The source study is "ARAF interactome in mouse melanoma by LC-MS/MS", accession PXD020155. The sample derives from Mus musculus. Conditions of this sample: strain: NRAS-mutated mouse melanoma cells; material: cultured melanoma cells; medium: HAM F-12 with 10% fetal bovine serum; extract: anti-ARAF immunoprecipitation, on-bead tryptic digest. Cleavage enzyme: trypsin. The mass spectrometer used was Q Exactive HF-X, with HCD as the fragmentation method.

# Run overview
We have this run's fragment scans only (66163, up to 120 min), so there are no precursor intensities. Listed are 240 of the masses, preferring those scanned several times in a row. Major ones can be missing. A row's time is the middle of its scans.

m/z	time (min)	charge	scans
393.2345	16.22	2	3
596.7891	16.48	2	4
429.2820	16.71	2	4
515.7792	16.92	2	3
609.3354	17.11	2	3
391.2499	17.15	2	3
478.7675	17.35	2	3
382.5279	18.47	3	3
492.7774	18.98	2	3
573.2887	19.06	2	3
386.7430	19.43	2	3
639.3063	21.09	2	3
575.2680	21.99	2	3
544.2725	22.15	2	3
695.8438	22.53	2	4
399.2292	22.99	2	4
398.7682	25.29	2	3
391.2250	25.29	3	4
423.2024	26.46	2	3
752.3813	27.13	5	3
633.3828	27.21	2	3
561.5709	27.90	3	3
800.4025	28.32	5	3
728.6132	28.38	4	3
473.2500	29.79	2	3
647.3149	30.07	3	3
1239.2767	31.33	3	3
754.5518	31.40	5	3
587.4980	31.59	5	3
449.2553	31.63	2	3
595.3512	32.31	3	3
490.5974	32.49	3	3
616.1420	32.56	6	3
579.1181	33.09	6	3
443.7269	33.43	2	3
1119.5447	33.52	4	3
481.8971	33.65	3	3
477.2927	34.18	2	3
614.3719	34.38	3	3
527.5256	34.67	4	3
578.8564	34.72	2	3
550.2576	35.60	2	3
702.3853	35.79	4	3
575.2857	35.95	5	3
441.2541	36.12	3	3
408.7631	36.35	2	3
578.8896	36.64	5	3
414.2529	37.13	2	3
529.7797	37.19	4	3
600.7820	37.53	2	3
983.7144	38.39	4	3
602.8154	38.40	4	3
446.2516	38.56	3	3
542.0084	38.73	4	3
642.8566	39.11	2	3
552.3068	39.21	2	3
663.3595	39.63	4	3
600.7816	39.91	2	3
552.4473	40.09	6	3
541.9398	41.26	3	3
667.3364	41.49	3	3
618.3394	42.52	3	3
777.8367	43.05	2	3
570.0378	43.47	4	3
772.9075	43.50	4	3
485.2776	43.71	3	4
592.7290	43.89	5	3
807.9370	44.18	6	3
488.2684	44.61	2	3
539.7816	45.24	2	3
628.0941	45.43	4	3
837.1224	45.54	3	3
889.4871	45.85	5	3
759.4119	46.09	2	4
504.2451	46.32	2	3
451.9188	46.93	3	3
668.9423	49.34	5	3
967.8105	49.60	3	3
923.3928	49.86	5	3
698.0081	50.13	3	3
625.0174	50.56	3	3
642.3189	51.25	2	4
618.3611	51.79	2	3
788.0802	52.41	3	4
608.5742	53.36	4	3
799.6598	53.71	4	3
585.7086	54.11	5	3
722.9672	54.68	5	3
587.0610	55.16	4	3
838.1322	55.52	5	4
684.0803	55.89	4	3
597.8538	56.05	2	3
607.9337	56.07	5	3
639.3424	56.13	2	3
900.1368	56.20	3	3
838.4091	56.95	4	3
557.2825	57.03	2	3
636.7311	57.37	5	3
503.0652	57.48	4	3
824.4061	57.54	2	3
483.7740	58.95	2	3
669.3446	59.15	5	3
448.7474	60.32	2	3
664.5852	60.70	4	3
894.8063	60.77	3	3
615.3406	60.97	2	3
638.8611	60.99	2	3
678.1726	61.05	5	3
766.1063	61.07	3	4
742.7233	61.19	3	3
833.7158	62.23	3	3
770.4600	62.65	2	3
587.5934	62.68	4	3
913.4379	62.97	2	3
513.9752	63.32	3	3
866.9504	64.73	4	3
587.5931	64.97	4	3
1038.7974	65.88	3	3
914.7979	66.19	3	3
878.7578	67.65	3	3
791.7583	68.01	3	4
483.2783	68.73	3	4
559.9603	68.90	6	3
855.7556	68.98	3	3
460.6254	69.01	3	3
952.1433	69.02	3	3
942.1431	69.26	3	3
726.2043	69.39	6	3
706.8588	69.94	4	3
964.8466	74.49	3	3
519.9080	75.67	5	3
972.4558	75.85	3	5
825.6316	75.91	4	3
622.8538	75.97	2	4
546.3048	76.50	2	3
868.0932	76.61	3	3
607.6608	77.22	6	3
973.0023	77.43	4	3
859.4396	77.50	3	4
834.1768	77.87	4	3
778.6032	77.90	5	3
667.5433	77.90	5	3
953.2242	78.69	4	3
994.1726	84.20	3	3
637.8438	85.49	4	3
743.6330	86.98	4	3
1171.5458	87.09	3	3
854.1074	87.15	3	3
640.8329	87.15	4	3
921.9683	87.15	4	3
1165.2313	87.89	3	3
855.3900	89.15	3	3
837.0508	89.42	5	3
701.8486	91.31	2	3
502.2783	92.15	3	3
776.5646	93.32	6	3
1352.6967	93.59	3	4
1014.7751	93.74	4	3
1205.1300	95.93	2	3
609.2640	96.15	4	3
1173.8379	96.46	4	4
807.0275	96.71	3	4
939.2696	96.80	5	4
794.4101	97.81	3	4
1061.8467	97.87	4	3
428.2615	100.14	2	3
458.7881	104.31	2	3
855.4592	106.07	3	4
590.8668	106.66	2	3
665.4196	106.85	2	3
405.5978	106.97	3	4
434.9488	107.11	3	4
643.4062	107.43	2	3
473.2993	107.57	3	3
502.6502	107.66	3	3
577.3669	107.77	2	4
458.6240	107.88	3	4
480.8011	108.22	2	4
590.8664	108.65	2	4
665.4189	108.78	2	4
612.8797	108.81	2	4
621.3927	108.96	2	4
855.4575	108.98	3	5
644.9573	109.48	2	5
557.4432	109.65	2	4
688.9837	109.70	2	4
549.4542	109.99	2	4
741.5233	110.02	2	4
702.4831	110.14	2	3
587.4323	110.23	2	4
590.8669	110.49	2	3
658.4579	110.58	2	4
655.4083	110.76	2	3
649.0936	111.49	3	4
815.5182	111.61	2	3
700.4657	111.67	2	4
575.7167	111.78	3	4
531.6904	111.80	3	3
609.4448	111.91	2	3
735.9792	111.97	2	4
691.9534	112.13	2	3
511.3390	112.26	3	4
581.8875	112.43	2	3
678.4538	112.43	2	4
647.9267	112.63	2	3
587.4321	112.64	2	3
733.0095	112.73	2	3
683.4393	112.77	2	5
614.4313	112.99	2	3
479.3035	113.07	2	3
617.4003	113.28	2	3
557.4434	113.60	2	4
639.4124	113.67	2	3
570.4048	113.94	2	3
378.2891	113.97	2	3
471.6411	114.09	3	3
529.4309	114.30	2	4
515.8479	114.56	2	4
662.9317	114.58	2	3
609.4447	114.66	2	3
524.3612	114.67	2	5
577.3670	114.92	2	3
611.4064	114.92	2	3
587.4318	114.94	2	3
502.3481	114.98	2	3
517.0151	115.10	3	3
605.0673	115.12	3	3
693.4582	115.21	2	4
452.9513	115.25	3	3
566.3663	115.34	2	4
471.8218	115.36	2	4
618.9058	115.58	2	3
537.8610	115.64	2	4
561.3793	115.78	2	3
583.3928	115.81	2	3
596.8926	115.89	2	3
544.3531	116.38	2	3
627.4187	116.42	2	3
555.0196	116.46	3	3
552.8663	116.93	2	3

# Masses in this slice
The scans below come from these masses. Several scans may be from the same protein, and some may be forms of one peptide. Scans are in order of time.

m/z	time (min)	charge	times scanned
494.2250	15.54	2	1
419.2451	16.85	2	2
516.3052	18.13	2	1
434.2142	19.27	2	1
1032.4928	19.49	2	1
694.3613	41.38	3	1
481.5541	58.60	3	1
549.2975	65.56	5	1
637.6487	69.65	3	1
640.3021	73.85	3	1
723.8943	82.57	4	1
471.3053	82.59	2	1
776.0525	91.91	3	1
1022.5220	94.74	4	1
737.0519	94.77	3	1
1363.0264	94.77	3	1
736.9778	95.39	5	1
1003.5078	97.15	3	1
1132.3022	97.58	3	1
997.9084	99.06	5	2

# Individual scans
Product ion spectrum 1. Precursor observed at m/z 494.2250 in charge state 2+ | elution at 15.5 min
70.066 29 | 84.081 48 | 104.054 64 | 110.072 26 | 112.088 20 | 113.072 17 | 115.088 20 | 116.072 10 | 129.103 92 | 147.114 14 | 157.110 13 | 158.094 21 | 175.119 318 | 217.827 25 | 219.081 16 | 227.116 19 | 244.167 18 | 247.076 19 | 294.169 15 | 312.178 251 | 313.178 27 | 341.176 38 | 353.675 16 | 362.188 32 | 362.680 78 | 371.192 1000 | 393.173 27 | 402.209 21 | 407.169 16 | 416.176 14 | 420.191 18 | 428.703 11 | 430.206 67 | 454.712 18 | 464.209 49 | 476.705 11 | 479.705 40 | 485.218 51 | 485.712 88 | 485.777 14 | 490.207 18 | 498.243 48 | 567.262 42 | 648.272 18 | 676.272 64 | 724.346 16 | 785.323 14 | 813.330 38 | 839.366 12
Ion assignments:
175.119  y1 +R
312.178  y2 +H
498.243  y4 +GE
371.192  y6(2+) +SR
428.703  y7(2+) +D
247.076  b2 +MD
490.207  b4 +SR
676.272  b6 +GE
813.330  b7 +H
407.169  b7(2+)
157.110  y1-H2O
158.094  y1-NH3
294.169  y2-H2O
724.346  y6-NH3
362.188  y6-H2O(2+)
362.680  y6-NH3(2+)
420.191  y7-NH3(2+)
219.081  a2
485.218  precursor-H2O(2+)
485.712  precursor-NH3(2+)
430.206  internal SRGE
104.054  imm M
110.072  imm H
112.088  imm R-NH3
Leading candidate: MDSRGEHR, probability 0.99
From: RNA-binding protein FUS (Fus, P56959)

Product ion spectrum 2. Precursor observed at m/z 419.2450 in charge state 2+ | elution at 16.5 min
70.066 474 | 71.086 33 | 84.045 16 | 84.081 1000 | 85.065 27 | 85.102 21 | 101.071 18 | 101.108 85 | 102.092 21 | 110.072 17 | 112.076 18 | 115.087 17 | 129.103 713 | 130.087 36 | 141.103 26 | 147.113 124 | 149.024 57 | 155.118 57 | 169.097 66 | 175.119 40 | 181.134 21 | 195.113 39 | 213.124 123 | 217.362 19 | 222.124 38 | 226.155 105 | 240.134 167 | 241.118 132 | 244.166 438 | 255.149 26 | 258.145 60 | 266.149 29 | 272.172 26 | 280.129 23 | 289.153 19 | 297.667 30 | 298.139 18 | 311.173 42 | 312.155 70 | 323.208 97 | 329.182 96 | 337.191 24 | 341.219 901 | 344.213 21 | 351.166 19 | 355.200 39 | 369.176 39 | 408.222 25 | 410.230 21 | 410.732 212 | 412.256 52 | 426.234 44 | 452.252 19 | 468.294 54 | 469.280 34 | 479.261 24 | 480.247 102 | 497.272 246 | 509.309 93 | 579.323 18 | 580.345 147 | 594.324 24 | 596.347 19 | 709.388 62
Ion assignments:
147.113  y1 +K
244.166  y2 +P
341.219  y3 +P
412.256  y4 +A
509.309  y5 +P
580.345  y6 +A
709.388  y7 +E
355.200  y7(2+)
258.145  b2 +KE
329.182  b3 +A
426.234  b4 +P
497.272  b5 +A
594.324  b6 +P
297.667  b6(2+)
129.103  y1-H2O
130.087  y1-NH3
226.155  y2-H2O
323.208  y3-H2O
240.134  b2-H2O
241.118  b2-NH3
311.173  b3-H2O
312.155  b3-NH3
408.222  b4-H2O
479.261  b5-H2O
480.247  b5-NH3
289.153  b6-NH3(2+)
337.191  b7-H2O(2+)
101.108  a1
469.280  a5
410.732  precursor-NH3(2+)
141.103  internal AP-CO
169.097  internal AP
195.113  internal PP
266.149  internal PAP
280.129  internal EAP-H2O
298.139  internal EAP
369.176  internal EAPA
70.066  imm P
84.045  imm E-H2O
84.081  imm K-NH3
Leading candidate: KEAPAPPK, probability 0.99
From: Large ribosomal subunit protein uL23 (Rpl23a, P62751)

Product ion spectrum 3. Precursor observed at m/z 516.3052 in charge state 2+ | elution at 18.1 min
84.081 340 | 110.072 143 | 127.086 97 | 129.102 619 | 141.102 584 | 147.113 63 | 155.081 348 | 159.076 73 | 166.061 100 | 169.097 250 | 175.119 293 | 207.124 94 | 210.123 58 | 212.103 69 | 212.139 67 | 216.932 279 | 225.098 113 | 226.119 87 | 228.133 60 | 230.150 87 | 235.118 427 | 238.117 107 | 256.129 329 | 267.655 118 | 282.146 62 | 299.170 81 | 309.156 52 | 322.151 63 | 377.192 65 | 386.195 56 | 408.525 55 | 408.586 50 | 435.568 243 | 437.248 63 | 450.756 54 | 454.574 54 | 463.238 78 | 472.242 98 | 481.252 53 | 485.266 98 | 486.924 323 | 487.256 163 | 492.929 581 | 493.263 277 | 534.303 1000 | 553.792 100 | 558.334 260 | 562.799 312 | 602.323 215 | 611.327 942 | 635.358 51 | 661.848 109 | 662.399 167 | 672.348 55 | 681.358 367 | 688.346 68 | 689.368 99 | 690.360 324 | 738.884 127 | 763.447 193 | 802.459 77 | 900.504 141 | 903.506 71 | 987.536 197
Ion assignments:
147.113  y1 +K
558.334  y5
689.368  y6 +M
802.459  y7 +I
903.506  y8 +T
230.150  b2 +KT
129.102  y1-H2O
672.348  y6-NH3
212.139  b2-H2O
611.327  b6-NH3
84.081  imm K-NH3
Leading candidate: KTIMPGTRK, probability 0.90
From: Four and a half LIM domains protein 2 (Fhl2, O70433)

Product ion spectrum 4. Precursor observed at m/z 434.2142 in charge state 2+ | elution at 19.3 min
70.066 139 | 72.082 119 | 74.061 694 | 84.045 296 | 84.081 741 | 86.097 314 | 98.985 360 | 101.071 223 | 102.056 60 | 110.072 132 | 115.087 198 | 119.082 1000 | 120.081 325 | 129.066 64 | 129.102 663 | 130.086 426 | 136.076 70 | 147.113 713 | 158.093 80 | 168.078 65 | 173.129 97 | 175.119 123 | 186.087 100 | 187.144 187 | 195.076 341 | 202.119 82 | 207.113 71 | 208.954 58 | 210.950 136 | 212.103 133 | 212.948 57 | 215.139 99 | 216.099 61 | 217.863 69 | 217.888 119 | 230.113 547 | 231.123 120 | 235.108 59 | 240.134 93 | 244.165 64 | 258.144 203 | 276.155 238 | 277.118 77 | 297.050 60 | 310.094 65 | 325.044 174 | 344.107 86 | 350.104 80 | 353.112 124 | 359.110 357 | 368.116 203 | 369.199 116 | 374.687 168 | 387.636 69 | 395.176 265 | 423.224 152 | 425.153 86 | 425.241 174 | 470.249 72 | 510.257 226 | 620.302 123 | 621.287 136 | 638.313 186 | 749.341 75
Ion assignments:
147.113  y1 +K
276.155  y2 +E
423.224  y3 +F
510.257  y4 +S
638.313  y5 +Q
230.113  b2 +TQ
129.102  y1-H2O
130.086  y1-NH3
258.144  y2-H2O
620.302  y5-H2O
621.287  y5-NH3
749.341  y6-NH3
374.687  y6-H2O(2+)
212.103  b2-H2O
74.061  a1
202.119  a2
84.045  imm E-H2O
84.081  imm K-NH3
101.071  imm Q
102.056  imm E
120.081  imm F
Leading candidate: TQQSFEK, probability 0.99
From: Ubiquitin-associated protein 2-like (Ubap2l, Q80X50)

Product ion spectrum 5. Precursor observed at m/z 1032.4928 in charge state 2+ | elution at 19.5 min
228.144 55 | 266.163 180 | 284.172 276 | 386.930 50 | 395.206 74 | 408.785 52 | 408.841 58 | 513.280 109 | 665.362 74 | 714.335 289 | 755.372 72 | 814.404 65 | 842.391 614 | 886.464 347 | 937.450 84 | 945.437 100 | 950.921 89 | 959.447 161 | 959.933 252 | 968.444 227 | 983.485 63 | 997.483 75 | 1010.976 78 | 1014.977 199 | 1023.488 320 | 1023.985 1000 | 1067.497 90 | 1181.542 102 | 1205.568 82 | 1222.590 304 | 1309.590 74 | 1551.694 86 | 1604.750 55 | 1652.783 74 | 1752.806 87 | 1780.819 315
Ion assignments:
284.172  y2 +HK
513.280  y4 +TQ
755.372  y6 +NQ
997.483  y8 +NQ
1222.590  y10 +PQ
228.144  b2 +AR
714.335  b6
842.391  b7 +Q
1067.497  b9 +PQ
1181.542  b10 +N
1309.590  b11 +Q
1551.694  b13 +NQ
1652.783  b14 +T
1780.819  b15 +Q
959.447  b16(2+) +H
266.163  y2-H2O
395.206  y3-NH3
1205.568  y10-NH3
950.921  b16-NH3(2+)
1023.488  precursor-H2O(2+)
1023.985  precursor-NH3(2+)
Leading candidate: ARGNWEQPQNQNQTQHK, probability 0.99
From: Ubiquitin-associated protein 2-like (Ubap2l, Q80X50)

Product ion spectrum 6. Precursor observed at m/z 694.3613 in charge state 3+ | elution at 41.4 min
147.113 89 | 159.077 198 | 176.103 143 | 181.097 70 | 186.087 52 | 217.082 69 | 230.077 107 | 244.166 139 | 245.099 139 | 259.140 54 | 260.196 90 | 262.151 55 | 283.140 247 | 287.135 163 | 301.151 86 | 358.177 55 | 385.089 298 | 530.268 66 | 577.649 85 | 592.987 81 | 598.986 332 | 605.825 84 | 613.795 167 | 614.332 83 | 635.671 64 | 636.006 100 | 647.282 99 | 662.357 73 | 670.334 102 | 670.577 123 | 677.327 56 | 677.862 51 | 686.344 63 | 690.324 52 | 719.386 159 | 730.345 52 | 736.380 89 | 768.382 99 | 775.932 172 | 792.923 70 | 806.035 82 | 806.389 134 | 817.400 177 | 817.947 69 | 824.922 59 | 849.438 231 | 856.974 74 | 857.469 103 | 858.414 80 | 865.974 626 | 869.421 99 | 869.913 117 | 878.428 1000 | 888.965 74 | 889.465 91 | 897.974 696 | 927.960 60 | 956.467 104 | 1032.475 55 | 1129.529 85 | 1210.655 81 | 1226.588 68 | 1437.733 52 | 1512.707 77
Ion assignments:
147.113  y1 +K
260.196  y2 +L
1210.655  y10
605.825  y10(2+)
662.357  y11(2+) +L
719.386  y12(2+) +N
775.932  y13(2+) +I
849.438  y14(2+) +M(ox)
897.974  y15(2+) +P
598.986  y15(3+)
159.077  b2 +TG
287.135  b3 +Q
865.974  y15-CH4SO(2+)
888.965  y15-H2O(2+)
889.465  y15-NH3(2+)
259.140  a3
283.140  internal GQP
358.177  internal PM(ox)I
Leading candidate: TGQPM(ox)INLYTDRETGKLK, probability 0.99
From: RNA-binding protein FUS (Fus, P56959)

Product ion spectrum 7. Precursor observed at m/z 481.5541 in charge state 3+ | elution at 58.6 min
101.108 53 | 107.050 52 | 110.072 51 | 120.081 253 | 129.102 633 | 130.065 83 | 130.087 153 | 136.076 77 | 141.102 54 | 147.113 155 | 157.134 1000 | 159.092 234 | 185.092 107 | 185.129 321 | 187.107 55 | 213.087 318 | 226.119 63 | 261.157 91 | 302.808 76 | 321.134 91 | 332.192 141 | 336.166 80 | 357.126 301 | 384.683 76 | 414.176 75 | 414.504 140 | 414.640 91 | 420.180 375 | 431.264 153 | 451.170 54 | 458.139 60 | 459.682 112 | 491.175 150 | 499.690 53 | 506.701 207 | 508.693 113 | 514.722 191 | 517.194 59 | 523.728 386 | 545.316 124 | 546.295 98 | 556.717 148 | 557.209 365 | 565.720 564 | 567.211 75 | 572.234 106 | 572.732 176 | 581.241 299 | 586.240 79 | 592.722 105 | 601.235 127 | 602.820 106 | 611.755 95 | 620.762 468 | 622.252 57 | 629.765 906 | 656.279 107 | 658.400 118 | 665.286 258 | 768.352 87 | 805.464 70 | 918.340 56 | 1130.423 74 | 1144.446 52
Ion assignments:
147.113  y1 +K
261.157  y2 +N
332.192  y3 +A
431.264  y4 +V
768.352  y7 +ALD(ca)
384.683  y7(2+)
523.728  y9(2+) +YD
581.241  y10(2+) +D
629.765  y11(2+) +P
420.180  y11(3+)
665.286  y12(2+) +A
185.129  b2 +LA
129.102  y1-H2O
130.087  y1-NH3
567.211  y5-NH3
514.722  y9-H2O(2+)
1144.446  y10-NH3
572.234  y10-H2O(2+)
572.732  y10-NH3(2+)
620.762  y11-H2O(2+)
656.279  y12-H2O(2+)
157.134  a2
185.092  internal PD-CO
213.087  internal PD
491.175  internal PDYD
101.108  imm K
136.076  imm Y
Leading candidate: LAPDYDALDVANK plus a calcium ion in place of two protons (+37.947 Da), site not determined, probability 0.90
From: Large ribosomal subunit protein uL23 (Rpl23a, P62751)

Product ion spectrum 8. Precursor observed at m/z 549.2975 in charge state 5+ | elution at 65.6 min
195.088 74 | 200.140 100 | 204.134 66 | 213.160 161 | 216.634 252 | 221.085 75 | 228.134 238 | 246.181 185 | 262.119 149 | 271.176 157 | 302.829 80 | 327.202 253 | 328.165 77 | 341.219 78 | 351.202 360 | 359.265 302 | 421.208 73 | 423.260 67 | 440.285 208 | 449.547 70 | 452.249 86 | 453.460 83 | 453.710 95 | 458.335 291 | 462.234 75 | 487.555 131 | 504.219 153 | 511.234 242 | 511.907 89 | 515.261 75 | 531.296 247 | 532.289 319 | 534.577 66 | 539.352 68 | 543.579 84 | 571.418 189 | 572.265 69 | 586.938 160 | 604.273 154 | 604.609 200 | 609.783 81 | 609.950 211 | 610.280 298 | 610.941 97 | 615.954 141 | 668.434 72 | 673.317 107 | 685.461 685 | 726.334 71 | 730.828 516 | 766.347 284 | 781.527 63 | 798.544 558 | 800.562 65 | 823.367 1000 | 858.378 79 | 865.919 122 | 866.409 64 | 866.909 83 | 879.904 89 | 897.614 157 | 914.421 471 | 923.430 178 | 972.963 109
Ion assignments: no assignments
Leading candidate: unidentified

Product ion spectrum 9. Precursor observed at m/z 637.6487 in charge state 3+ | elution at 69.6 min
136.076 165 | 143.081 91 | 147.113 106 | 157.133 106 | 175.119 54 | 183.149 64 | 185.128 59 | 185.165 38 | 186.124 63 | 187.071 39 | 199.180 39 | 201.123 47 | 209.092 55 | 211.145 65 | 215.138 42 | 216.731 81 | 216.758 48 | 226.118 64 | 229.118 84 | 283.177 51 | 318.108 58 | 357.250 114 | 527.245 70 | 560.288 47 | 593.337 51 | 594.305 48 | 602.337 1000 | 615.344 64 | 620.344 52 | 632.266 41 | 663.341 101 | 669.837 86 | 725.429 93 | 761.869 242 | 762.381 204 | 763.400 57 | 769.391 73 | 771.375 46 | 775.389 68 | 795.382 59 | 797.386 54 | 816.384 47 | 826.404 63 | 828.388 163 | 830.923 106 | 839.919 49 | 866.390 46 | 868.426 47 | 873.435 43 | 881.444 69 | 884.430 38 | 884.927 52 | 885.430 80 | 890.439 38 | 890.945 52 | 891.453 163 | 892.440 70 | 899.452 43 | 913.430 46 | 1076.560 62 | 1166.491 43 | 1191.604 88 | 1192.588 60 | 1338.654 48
Ion assignments:
147.113  y1 +K
357.250  y3 +PI
615.344  y6 +SGN
891.453  y8 +EF
1076.560  y10 +GK
1191.604  y11 +D
1338.654  y12 +F
669.837  y12(2+)
828.388  y14(2+) +DW(ox)
884.927  y15(2+) +I
143.081  b2 +AA
873.435  y8-H2O
761.869  y13-H2O(2+)
885.430  y15(2+) 13C
Leading candidate: AAIDW(ox)FDGKEFSGNPIK, probability 0.75; or another sequence or form, probability 0.25
From: RNA-binding protein FUS (Fus, P56959), if the peptide is right

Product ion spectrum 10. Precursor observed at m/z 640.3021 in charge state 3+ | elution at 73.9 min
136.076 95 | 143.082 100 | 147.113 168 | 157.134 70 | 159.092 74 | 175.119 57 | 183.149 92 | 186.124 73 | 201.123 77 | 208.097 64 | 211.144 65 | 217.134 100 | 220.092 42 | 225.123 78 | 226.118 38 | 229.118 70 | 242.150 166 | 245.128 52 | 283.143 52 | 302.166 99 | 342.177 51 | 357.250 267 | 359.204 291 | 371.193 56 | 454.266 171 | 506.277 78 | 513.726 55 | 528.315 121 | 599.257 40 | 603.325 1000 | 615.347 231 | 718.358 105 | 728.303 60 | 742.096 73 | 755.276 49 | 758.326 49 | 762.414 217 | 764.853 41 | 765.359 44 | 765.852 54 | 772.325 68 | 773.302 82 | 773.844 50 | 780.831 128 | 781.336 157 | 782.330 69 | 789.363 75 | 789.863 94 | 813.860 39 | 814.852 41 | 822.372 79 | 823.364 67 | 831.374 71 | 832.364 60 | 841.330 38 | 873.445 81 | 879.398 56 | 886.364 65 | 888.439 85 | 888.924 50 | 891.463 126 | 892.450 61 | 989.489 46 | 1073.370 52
Ion assignments:
147.113  y1 +K
357.250  y3 +PI
528.315  y5 +GN
615.347  y6 +S
762.414  y7 +F
891.463  y8 +E
832.364  y14(2+)
143.082  b2 +AA
728.303  b6
454.266  y4-NH3
873.445  y8-H2O
823.364  y14-H2O(2+)
159.092  imm W
Leading candidate: AAIDWFDGKEFSGNPIK with an aluminium ion in place of three protons (+23.958 Da); the site is not settled, probability 0.90
From: RNA-binding protein FUS (Fus, P56959)

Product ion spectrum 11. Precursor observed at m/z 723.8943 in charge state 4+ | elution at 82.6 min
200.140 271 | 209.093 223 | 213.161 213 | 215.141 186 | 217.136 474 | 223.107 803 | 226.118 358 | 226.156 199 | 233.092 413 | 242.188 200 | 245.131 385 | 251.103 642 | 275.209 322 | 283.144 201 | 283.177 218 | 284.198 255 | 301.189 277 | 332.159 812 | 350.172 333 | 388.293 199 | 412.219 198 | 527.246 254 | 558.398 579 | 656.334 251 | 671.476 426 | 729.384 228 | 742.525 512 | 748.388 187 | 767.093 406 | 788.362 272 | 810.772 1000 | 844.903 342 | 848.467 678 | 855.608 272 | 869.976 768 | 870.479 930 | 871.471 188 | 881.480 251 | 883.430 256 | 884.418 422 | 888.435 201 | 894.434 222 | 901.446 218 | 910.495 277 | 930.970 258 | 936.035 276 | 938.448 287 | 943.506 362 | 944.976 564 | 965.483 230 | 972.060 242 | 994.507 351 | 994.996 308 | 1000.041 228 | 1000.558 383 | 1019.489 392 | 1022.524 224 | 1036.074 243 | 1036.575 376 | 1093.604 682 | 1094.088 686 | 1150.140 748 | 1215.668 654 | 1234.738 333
Ion assignments:
275.209  y2 +KK
388.293  y3 +L
558.398  y5 +GL
671.476  y6 +I
742.525  y7 +A
855.608  y8 +I
1234.738  y11 +YTD
936.035  y16(2+)
1036.074  y18(2+) +EA
1093.604  y19(2+) +D
1150.140  y20(2+) +L
767.093  y20(3+)
1215.668  y21(2+) +M
810.772  y21(3+)
848.467  y22(3+) +I
881.480  y23(3+) +V
910.495  y24(3+) +S
251.103  b2 +YS
350.172  b3 +V
1019.489  b17(2+)
233.092  b2-H2O
332.159  b3-H2O
223.107  a2
213.161  internal VI
215.141  internal TL
217.136  internal IM-CO
242.188  internal LK
245.131  internal IM
284.198  internal IGL
1036.575  y18(2+) 13C
Leading candidate: YSVIMLDEAHERTLYTDIAIGLLKK, probability 0.99
From: Probable ATP-dependent RNA helicase DHX35 (Dhx35, A2ACQ1)

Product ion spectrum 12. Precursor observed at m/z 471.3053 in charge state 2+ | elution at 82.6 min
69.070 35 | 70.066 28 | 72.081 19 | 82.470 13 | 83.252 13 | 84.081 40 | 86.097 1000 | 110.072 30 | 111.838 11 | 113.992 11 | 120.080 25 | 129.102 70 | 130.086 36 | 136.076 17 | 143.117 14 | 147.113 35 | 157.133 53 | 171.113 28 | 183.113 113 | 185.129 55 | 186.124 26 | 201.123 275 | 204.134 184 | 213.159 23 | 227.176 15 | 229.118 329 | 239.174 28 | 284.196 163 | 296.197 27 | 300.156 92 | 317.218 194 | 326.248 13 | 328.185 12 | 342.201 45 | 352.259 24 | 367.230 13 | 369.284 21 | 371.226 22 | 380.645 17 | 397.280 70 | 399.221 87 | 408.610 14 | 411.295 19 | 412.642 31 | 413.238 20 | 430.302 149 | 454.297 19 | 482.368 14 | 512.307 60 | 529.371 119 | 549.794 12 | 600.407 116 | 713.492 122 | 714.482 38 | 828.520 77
Ion assignments:
147.113  y1 +K
204.134  y2 +G
317.218  y3 +L
430.302  y4 +L
529.371  y5 +V
600.407  y6 +A
713.492  y7 +L
828.520  y8 +D
229.118  b2 +ID
342.201  b3 +L
413.238  b4 +A
512.307  b5 +V
129.102  y1-H2O
130.086  y1-NH3
186.124  y2-H2O
201.123  a2
143.117  internal AV-CO
157.133  internal LA-CO
171.113  internal AV
185.129  internal LA
213.159  internal VL
227.176  internal LL
284.196  internal LAV
300.156  internal DLA
397.280  internal LAVL
399.221  internal DLAV
72.081  imm V
84.081  imm K-NH3
86.097  imm L/I
Leading candidate: IDLAVLLGK, probability 0.99
From: Ubiquitin-associated protein 2-like (Ubap2l, Q80X50)

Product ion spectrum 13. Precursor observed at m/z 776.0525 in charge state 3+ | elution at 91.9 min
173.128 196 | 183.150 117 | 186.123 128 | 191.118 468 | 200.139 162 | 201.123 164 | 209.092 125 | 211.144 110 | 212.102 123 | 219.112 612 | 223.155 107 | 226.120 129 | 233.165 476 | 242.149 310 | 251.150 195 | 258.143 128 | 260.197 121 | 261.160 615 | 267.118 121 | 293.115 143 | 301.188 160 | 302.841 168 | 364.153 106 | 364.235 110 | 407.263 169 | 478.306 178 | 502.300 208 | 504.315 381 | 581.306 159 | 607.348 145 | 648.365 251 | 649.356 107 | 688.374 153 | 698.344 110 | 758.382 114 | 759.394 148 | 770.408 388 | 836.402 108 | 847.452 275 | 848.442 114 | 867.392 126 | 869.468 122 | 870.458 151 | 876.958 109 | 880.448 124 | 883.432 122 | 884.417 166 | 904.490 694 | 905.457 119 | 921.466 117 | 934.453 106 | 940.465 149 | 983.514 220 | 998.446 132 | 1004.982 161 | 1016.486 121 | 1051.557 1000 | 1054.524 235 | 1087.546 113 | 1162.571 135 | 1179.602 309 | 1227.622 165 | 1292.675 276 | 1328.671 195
Ion assignments:
260.197  y2 +IK
407.263  y3 +F
478.306  y4 +A
607.348  y5 +E
770.408  y6 +Y
869.468  y7 +V
983.514  y8 +N
1227.622  y10 +ML
1328.671  y11 +T
940.465  y16(2+)
1004.982  y17(2+) +E
1054.524  y18(2+) +V
219.112  b2 +FA
998.446  b9
191.118  a2
Leading candidate: FAVEEGDHLTMLNVYEAFIK, probability 0.99
From: Probable ATP-dependent RNA helicase DHX35 (Dhx35, A2ACQ1)

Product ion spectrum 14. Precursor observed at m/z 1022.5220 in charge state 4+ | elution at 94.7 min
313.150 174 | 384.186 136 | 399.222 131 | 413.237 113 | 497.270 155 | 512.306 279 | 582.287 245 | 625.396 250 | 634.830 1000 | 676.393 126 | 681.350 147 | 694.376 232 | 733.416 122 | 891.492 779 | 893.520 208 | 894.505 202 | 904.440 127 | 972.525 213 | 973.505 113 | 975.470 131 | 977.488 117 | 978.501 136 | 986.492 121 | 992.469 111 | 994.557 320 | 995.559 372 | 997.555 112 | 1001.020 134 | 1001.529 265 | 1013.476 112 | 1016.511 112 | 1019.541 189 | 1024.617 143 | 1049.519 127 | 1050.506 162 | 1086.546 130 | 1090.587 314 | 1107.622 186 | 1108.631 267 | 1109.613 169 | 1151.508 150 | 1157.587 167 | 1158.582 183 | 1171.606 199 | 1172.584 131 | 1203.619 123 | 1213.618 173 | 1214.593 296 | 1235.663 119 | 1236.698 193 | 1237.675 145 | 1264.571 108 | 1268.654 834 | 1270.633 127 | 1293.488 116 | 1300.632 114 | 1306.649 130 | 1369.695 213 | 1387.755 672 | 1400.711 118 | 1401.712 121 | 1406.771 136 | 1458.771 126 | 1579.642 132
Ion assignments:
582.287  y5
681.350  y6 +V
891.492  y8 +PL
1019.541  y9 +Q
1090.587  y10 +A
1387.755  y13 +PSL
694.376  y13(2+)
1458.771  y14 +A
413.237  b4
512.306  b5 +V
625.396  b6 +L
1001.529  y9-H2O
313.150  internal PSQ
384.186  internal PSQA
399.222  internal DLAV
497.270  internal PSLAQ
Leading candidate: IDLAVLLGKTPSSM(ox)ENDSSNLDPSQAPSLAQPLVFSNSK, probability 0.90
From: Ubiquitin-associated protein 2-like (Ubap2l, Q80X50)

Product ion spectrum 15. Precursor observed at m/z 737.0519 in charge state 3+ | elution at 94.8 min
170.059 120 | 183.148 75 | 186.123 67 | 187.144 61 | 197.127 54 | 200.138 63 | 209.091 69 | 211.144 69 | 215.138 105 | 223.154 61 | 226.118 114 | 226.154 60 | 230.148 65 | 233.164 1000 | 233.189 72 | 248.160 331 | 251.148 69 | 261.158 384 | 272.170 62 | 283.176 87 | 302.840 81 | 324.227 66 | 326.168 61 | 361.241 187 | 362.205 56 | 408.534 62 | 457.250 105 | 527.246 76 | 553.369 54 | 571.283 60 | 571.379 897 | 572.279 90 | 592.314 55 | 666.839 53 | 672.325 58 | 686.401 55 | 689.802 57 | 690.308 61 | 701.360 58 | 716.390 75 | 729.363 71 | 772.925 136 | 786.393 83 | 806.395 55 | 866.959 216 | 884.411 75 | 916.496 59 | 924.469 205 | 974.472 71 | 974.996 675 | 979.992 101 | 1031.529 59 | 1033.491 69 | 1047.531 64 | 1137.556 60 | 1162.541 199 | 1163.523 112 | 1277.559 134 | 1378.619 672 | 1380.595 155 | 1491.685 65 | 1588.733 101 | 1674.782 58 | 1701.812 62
Ion assignments:
248.160  y2 +TK
361.241  y3 +L
571.379  y5 +PL
686.401  y6 +D
916.496  y8 +MV
666.839  y11(2+) +REM
716.390  y12(2+) +V
772.925  y13(2+) +L
866.959  y15(2+) +GM
924.469  y16(2+) +D
974.996  y17(2+) +T
1031.529  y18(2+) +L
261.158  b2 +FL
362.205  b3 +T
230.148  y2-H2O
553.369  y5-H2O
233.164  a2
183.148  internal PL-CO
187.144  internal LT-CO
197.127  internal LT-H2O
211.144  internal PL
215.138  internal LT
324.227  internal PLL
326.168  internal DPL
Leading candidate: FLTDGMLVREMMVDPLLTK, probability 0.99
From: Probable ATP-dependent RNA helicase DHX35 (Dhx35, A2ACQ1)

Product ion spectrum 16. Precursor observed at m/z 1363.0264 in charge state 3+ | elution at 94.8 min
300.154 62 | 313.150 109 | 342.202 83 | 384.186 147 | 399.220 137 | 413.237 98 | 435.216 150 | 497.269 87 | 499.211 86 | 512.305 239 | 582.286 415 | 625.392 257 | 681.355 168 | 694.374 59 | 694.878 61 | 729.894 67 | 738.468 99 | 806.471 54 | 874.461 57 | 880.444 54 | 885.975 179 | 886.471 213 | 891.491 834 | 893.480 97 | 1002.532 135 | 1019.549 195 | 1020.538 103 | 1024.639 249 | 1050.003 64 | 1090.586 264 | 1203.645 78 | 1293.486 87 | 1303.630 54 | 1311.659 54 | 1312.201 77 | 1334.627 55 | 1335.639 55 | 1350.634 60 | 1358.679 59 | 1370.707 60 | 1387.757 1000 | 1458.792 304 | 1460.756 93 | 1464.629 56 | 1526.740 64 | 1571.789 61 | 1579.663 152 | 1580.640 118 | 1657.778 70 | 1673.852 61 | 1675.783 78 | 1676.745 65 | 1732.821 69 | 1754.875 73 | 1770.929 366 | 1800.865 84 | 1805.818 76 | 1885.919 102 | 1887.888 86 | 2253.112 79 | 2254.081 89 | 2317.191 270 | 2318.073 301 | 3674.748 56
Same neutral mass as scan 14, in a different charge state and at about the same time. Shared peaks include scan 14's y5, y6, y8, y9, y10, y13, y13(2+) and y14.
Ion assignments:
435.216  y4
582.286  y5 +F
681.355  y6 +V
891.491  y8 +PL
1019.549  y9 +Q
1090.586  y10 +A
1387.757  y13 +PSL
694.374  y13(2+)
1458.792  y14 +A
729.894  y14(2+)
1770.929  y17 +PSQ
885.975  y17(2+)
342.202  b3 +IDL
413.237  b4 +A
512.305  b5 +V
625.392  b6 +L
738.468  b7 +L
1024.639  b10 +GKT
1350.634  b26(2+)
874.461  y8-NH3
1002.532  y9-NH3
2253.112  b22-CH4SO
300.154  internal DLA
313.150  internal PSQ
384.186  internal PSQA
399.220  internal DLAV
497.269  internal PSLAQ
694.878  y13(2+) 13C
886.471  y17(2+) 13C
Leading candidate: IDLAVLLGKTPSSM(ox)ENDSSNLDPSQAPSLAQPLVFSNSK, probability 0.90
From: Ubiquitin-associated protein 2-like (Ubap2l, Q80X50)

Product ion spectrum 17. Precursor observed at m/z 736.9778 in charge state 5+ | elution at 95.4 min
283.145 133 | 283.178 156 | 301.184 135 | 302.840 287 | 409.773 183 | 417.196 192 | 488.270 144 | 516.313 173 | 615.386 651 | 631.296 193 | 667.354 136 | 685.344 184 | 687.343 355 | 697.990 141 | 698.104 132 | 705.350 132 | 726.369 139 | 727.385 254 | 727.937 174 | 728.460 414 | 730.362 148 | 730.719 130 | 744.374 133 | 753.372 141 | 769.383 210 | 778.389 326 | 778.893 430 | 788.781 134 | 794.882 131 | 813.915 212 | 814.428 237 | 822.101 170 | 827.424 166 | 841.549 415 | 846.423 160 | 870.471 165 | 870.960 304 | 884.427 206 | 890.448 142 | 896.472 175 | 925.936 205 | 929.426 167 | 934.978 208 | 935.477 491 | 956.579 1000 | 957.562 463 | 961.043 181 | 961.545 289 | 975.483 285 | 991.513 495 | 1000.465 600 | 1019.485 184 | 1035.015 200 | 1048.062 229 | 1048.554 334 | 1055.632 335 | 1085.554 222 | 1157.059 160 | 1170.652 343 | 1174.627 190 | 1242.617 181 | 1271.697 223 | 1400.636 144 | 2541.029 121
Ion assignments:
1174.627  y10
778.389  y13(2+) +PHF
813.915  y14(2+) +A
870.471  y15(2+) +L
934.978  y16(2+) +E
991.513  y17(2+) +L
1048.062  y18(2+) +L
929.426  b7
1000.465  b8 +A
1400.636  b12
769.383  y13-H2O(2+)
1019.485  b17-NH3(2+)
778.893  y13(2+) 13C
Leading candidate: YYMRDVTAIESAWLLELAPHFYQQGTHLSLK, probability 0.90
From: Probable ATP-dependent RNA helicase DHX35 (Dhx35, A2ACQ1)
Likely co-fragmented peptide: LSTDVDLIVEVLR/2 at m/z 736.42, with b4 417.196, y4 516.313, y6 728.460, b7 744.374, y7 841.549, y9 1055.632

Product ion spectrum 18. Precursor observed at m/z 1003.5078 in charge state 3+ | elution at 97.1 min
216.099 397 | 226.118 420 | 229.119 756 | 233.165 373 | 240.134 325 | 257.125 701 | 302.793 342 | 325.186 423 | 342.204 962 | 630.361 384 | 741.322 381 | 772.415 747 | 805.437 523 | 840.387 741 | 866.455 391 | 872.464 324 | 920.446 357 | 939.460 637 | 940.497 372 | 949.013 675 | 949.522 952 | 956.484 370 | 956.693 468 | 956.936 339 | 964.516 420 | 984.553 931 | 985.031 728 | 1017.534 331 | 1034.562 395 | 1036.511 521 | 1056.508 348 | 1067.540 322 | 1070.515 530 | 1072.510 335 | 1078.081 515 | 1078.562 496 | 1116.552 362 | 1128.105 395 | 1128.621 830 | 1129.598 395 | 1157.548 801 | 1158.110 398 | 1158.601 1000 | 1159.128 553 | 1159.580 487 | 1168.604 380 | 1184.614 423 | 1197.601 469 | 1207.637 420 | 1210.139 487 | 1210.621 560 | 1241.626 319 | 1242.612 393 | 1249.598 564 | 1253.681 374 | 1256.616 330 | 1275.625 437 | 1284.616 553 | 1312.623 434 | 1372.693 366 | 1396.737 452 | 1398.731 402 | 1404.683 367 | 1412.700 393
Ion assignments:
741.322  y6
840.387  y7 +V
939.460  y8 +V
1070.515  y9 +M
1157.548  y10 +S
1256.616  y11 +V
1284.616  y24(2+)
229.119  b2 +DI
342.204  b3 +L
1396.737  b14
1275.625  y24-H2O(2+)
Leading candidate: DILVATDVAGRGIDIQDVSMVVNYDMAK, probability 0.90
From: Probable ATP-dependent RNA helicase DDX23 (Ddx23, D3Z0M9)

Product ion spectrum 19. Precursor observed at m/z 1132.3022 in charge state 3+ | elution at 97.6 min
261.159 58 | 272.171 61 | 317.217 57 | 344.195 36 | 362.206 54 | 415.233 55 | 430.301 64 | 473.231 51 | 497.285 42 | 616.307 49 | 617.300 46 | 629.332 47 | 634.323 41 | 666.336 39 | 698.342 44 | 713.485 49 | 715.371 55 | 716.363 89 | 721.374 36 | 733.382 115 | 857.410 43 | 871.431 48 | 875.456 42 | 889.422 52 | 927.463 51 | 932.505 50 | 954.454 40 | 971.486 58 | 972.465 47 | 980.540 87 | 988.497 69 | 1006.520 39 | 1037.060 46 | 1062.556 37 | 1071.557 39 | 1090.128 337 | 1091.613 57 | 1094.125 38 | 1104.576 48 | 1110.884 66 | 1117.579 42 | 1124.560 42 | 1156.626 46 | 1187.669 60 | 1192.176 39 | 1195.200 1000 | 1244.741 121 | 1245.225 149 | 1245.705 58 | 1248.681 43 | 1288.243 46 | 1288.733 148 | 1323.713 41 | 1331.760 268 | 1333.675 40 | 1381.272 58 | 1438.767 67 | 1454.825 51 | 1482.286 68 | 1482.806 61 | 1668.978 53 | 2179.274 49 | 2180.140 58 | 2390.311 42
Compared with scan 12, this peptide measures about 2453.29 Da heavier. Shared peaks include that scan's y3, y4 and y7.
Ion assignments:
317.217  y3 +LGK
430.301  y4 +L
713.485  y7 +LAV
1668.978  y16
2179.274  y21
1090.128  y21(2+)
1195.200  y23(2+) +PL
1244.741  y24(2+) +V
1288.243  y25(2+) +S
1331.760  y26(2+) +S
1381.272  y27(2+) +V
261.159  b2 +IF
362.206  b3 +T
634.323  b6 +ASN
733.382  b7 +V
1006.520  b10 +SSV
344.195  b3-H2O
415.233  b4-H2O
616.307  b6-H2O
617.300  b6-NH3
715.371  b7-H2O
716.363  b7-NH3
988.497  b10-H2O
Leading candidate: IFTASNVSSVPLPAENVTITAGQRIDLAVLLGK, probability 0.90
From: Ubiquitin-associated protein 2-like (Ubap2l, Q80X50)

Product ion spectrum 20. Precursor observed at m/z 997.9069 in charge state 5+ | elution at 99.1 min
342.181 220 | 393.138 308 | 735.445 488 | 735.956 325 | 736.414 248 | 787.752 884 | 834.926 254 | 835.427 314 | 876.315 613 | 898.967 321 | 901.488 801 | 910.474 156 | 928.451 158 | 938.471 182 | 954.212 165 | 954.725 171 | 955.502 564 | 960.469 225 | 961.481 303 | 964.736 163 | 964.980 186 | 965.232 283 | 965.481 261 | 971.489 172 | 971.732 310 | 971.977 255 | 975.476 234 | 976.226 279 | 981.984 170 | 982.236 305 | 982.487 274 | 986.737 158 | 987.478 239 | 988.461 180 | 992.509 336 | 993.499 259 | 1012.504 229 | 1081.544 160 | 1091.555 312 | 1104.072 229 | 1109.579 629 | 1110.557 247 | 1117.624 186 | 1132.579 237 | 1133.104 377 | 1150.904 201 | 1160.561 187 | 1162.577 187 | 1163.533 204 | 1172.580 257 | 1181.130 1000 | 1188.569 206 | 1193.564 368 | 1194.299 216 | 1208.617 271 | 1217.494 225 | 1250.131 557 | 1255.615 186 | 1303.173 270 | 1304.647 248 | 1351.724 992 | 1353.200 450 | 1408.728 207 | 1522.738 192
Ion assignments: no assignments
Leading candidate: none found

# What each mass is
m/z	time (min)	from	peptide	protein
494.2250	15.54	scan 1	MDSRGEHR	Fus
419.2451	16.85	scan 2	KEAPAPPK	Rpl23a
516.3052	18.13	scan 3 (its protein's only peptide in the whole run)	KTIMPGTRK	Fhl2 (rests on one peptide)
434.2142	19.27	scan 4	TQQSFEK	Ubap2l
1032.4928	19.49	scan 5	ARGNWEQPQNQNQTQHK	Ubap2l
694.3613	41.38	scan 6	TGQPM(ox)INLYTDRETGKLK	Fus
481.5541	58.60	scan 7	LAPDYDALDVANK and a calcium ion in place of two protons (+37.947 Da), position not fixed by the fragments	Rpl23a
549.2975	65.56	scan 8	unknown	-
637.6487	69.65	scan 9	AAIDW(ox)FDGKEFSGNPIK (uncertain)	Fus, if the peptide is right
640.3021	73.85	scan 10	AAIDWFDGKEFSGNPIK and an aluminium ion in place of three protons (+23.958 Da), position not fixed by the fragments	Fus
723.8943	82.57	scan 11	YSVIMLDEAHERTLYTDIAIGLLKK	Dhx35
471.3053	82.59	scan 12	IDLAVLLGK	Ubap2l
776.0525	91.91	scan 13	FAVEEGDHLTMLNVYEAFIK	Dhx35
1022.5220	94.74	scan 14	IDLAVLLGKTPSSM(ox)ENDSSNLDPSQAPSLAQPLVFSNSK	Ubap2l
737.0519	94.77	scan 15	FLTDGMLVREMMVDPLLTK	Dhx35
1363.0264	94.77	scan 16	IDLAVLLGKTPSSM(ox)ENDSSNLDPSQAPSLAQPLVFSNSK	Ubap2l
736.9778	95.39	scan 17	YYMRDVTAIESAWLLELAPHFYQQGTHLSLK	Dhx35
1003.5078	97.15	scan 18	DILVATDVAGRGIDIQDVSMVVNYDMAK	Ddx23
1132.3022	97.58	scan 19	IFTASNVSSVPLPAENVTITAGQRIDLAVLLGK	Ubap2l
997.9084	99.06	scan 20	unknown	-

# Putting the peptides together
- Scans 1, 6 and 10: 3 peptides of RNA-binding protein FUS (Fus, P56959). These scans cover residues 310-327, 342-358 and 503-510 of its 518 residues. Scan 9 may belong here too.
- Scans 2 and 7: 2 peptides of Large ribosomal subunit protein uL23 (Rpl23a, P62751). These scans cover residues 7-14 and 140-152 of its 156 residues.
- Scans 4, 5, 12, 14, 16 and 19: 5 peptides of Ubiquitin-associated protein 2-like (Ubap2l, Q80X50). These scans cover residues 10-26, 278-340 and 1009-1015 of its 1107 residues.
- Scans 11, 13, 15 and 17: 4 peptides of Probable ATP-dependent RNA helicase DHX35 (Dhx35, A2ACQ1). These scans cover residues 151-194, 538-557 and 664-694 of its 703 residues.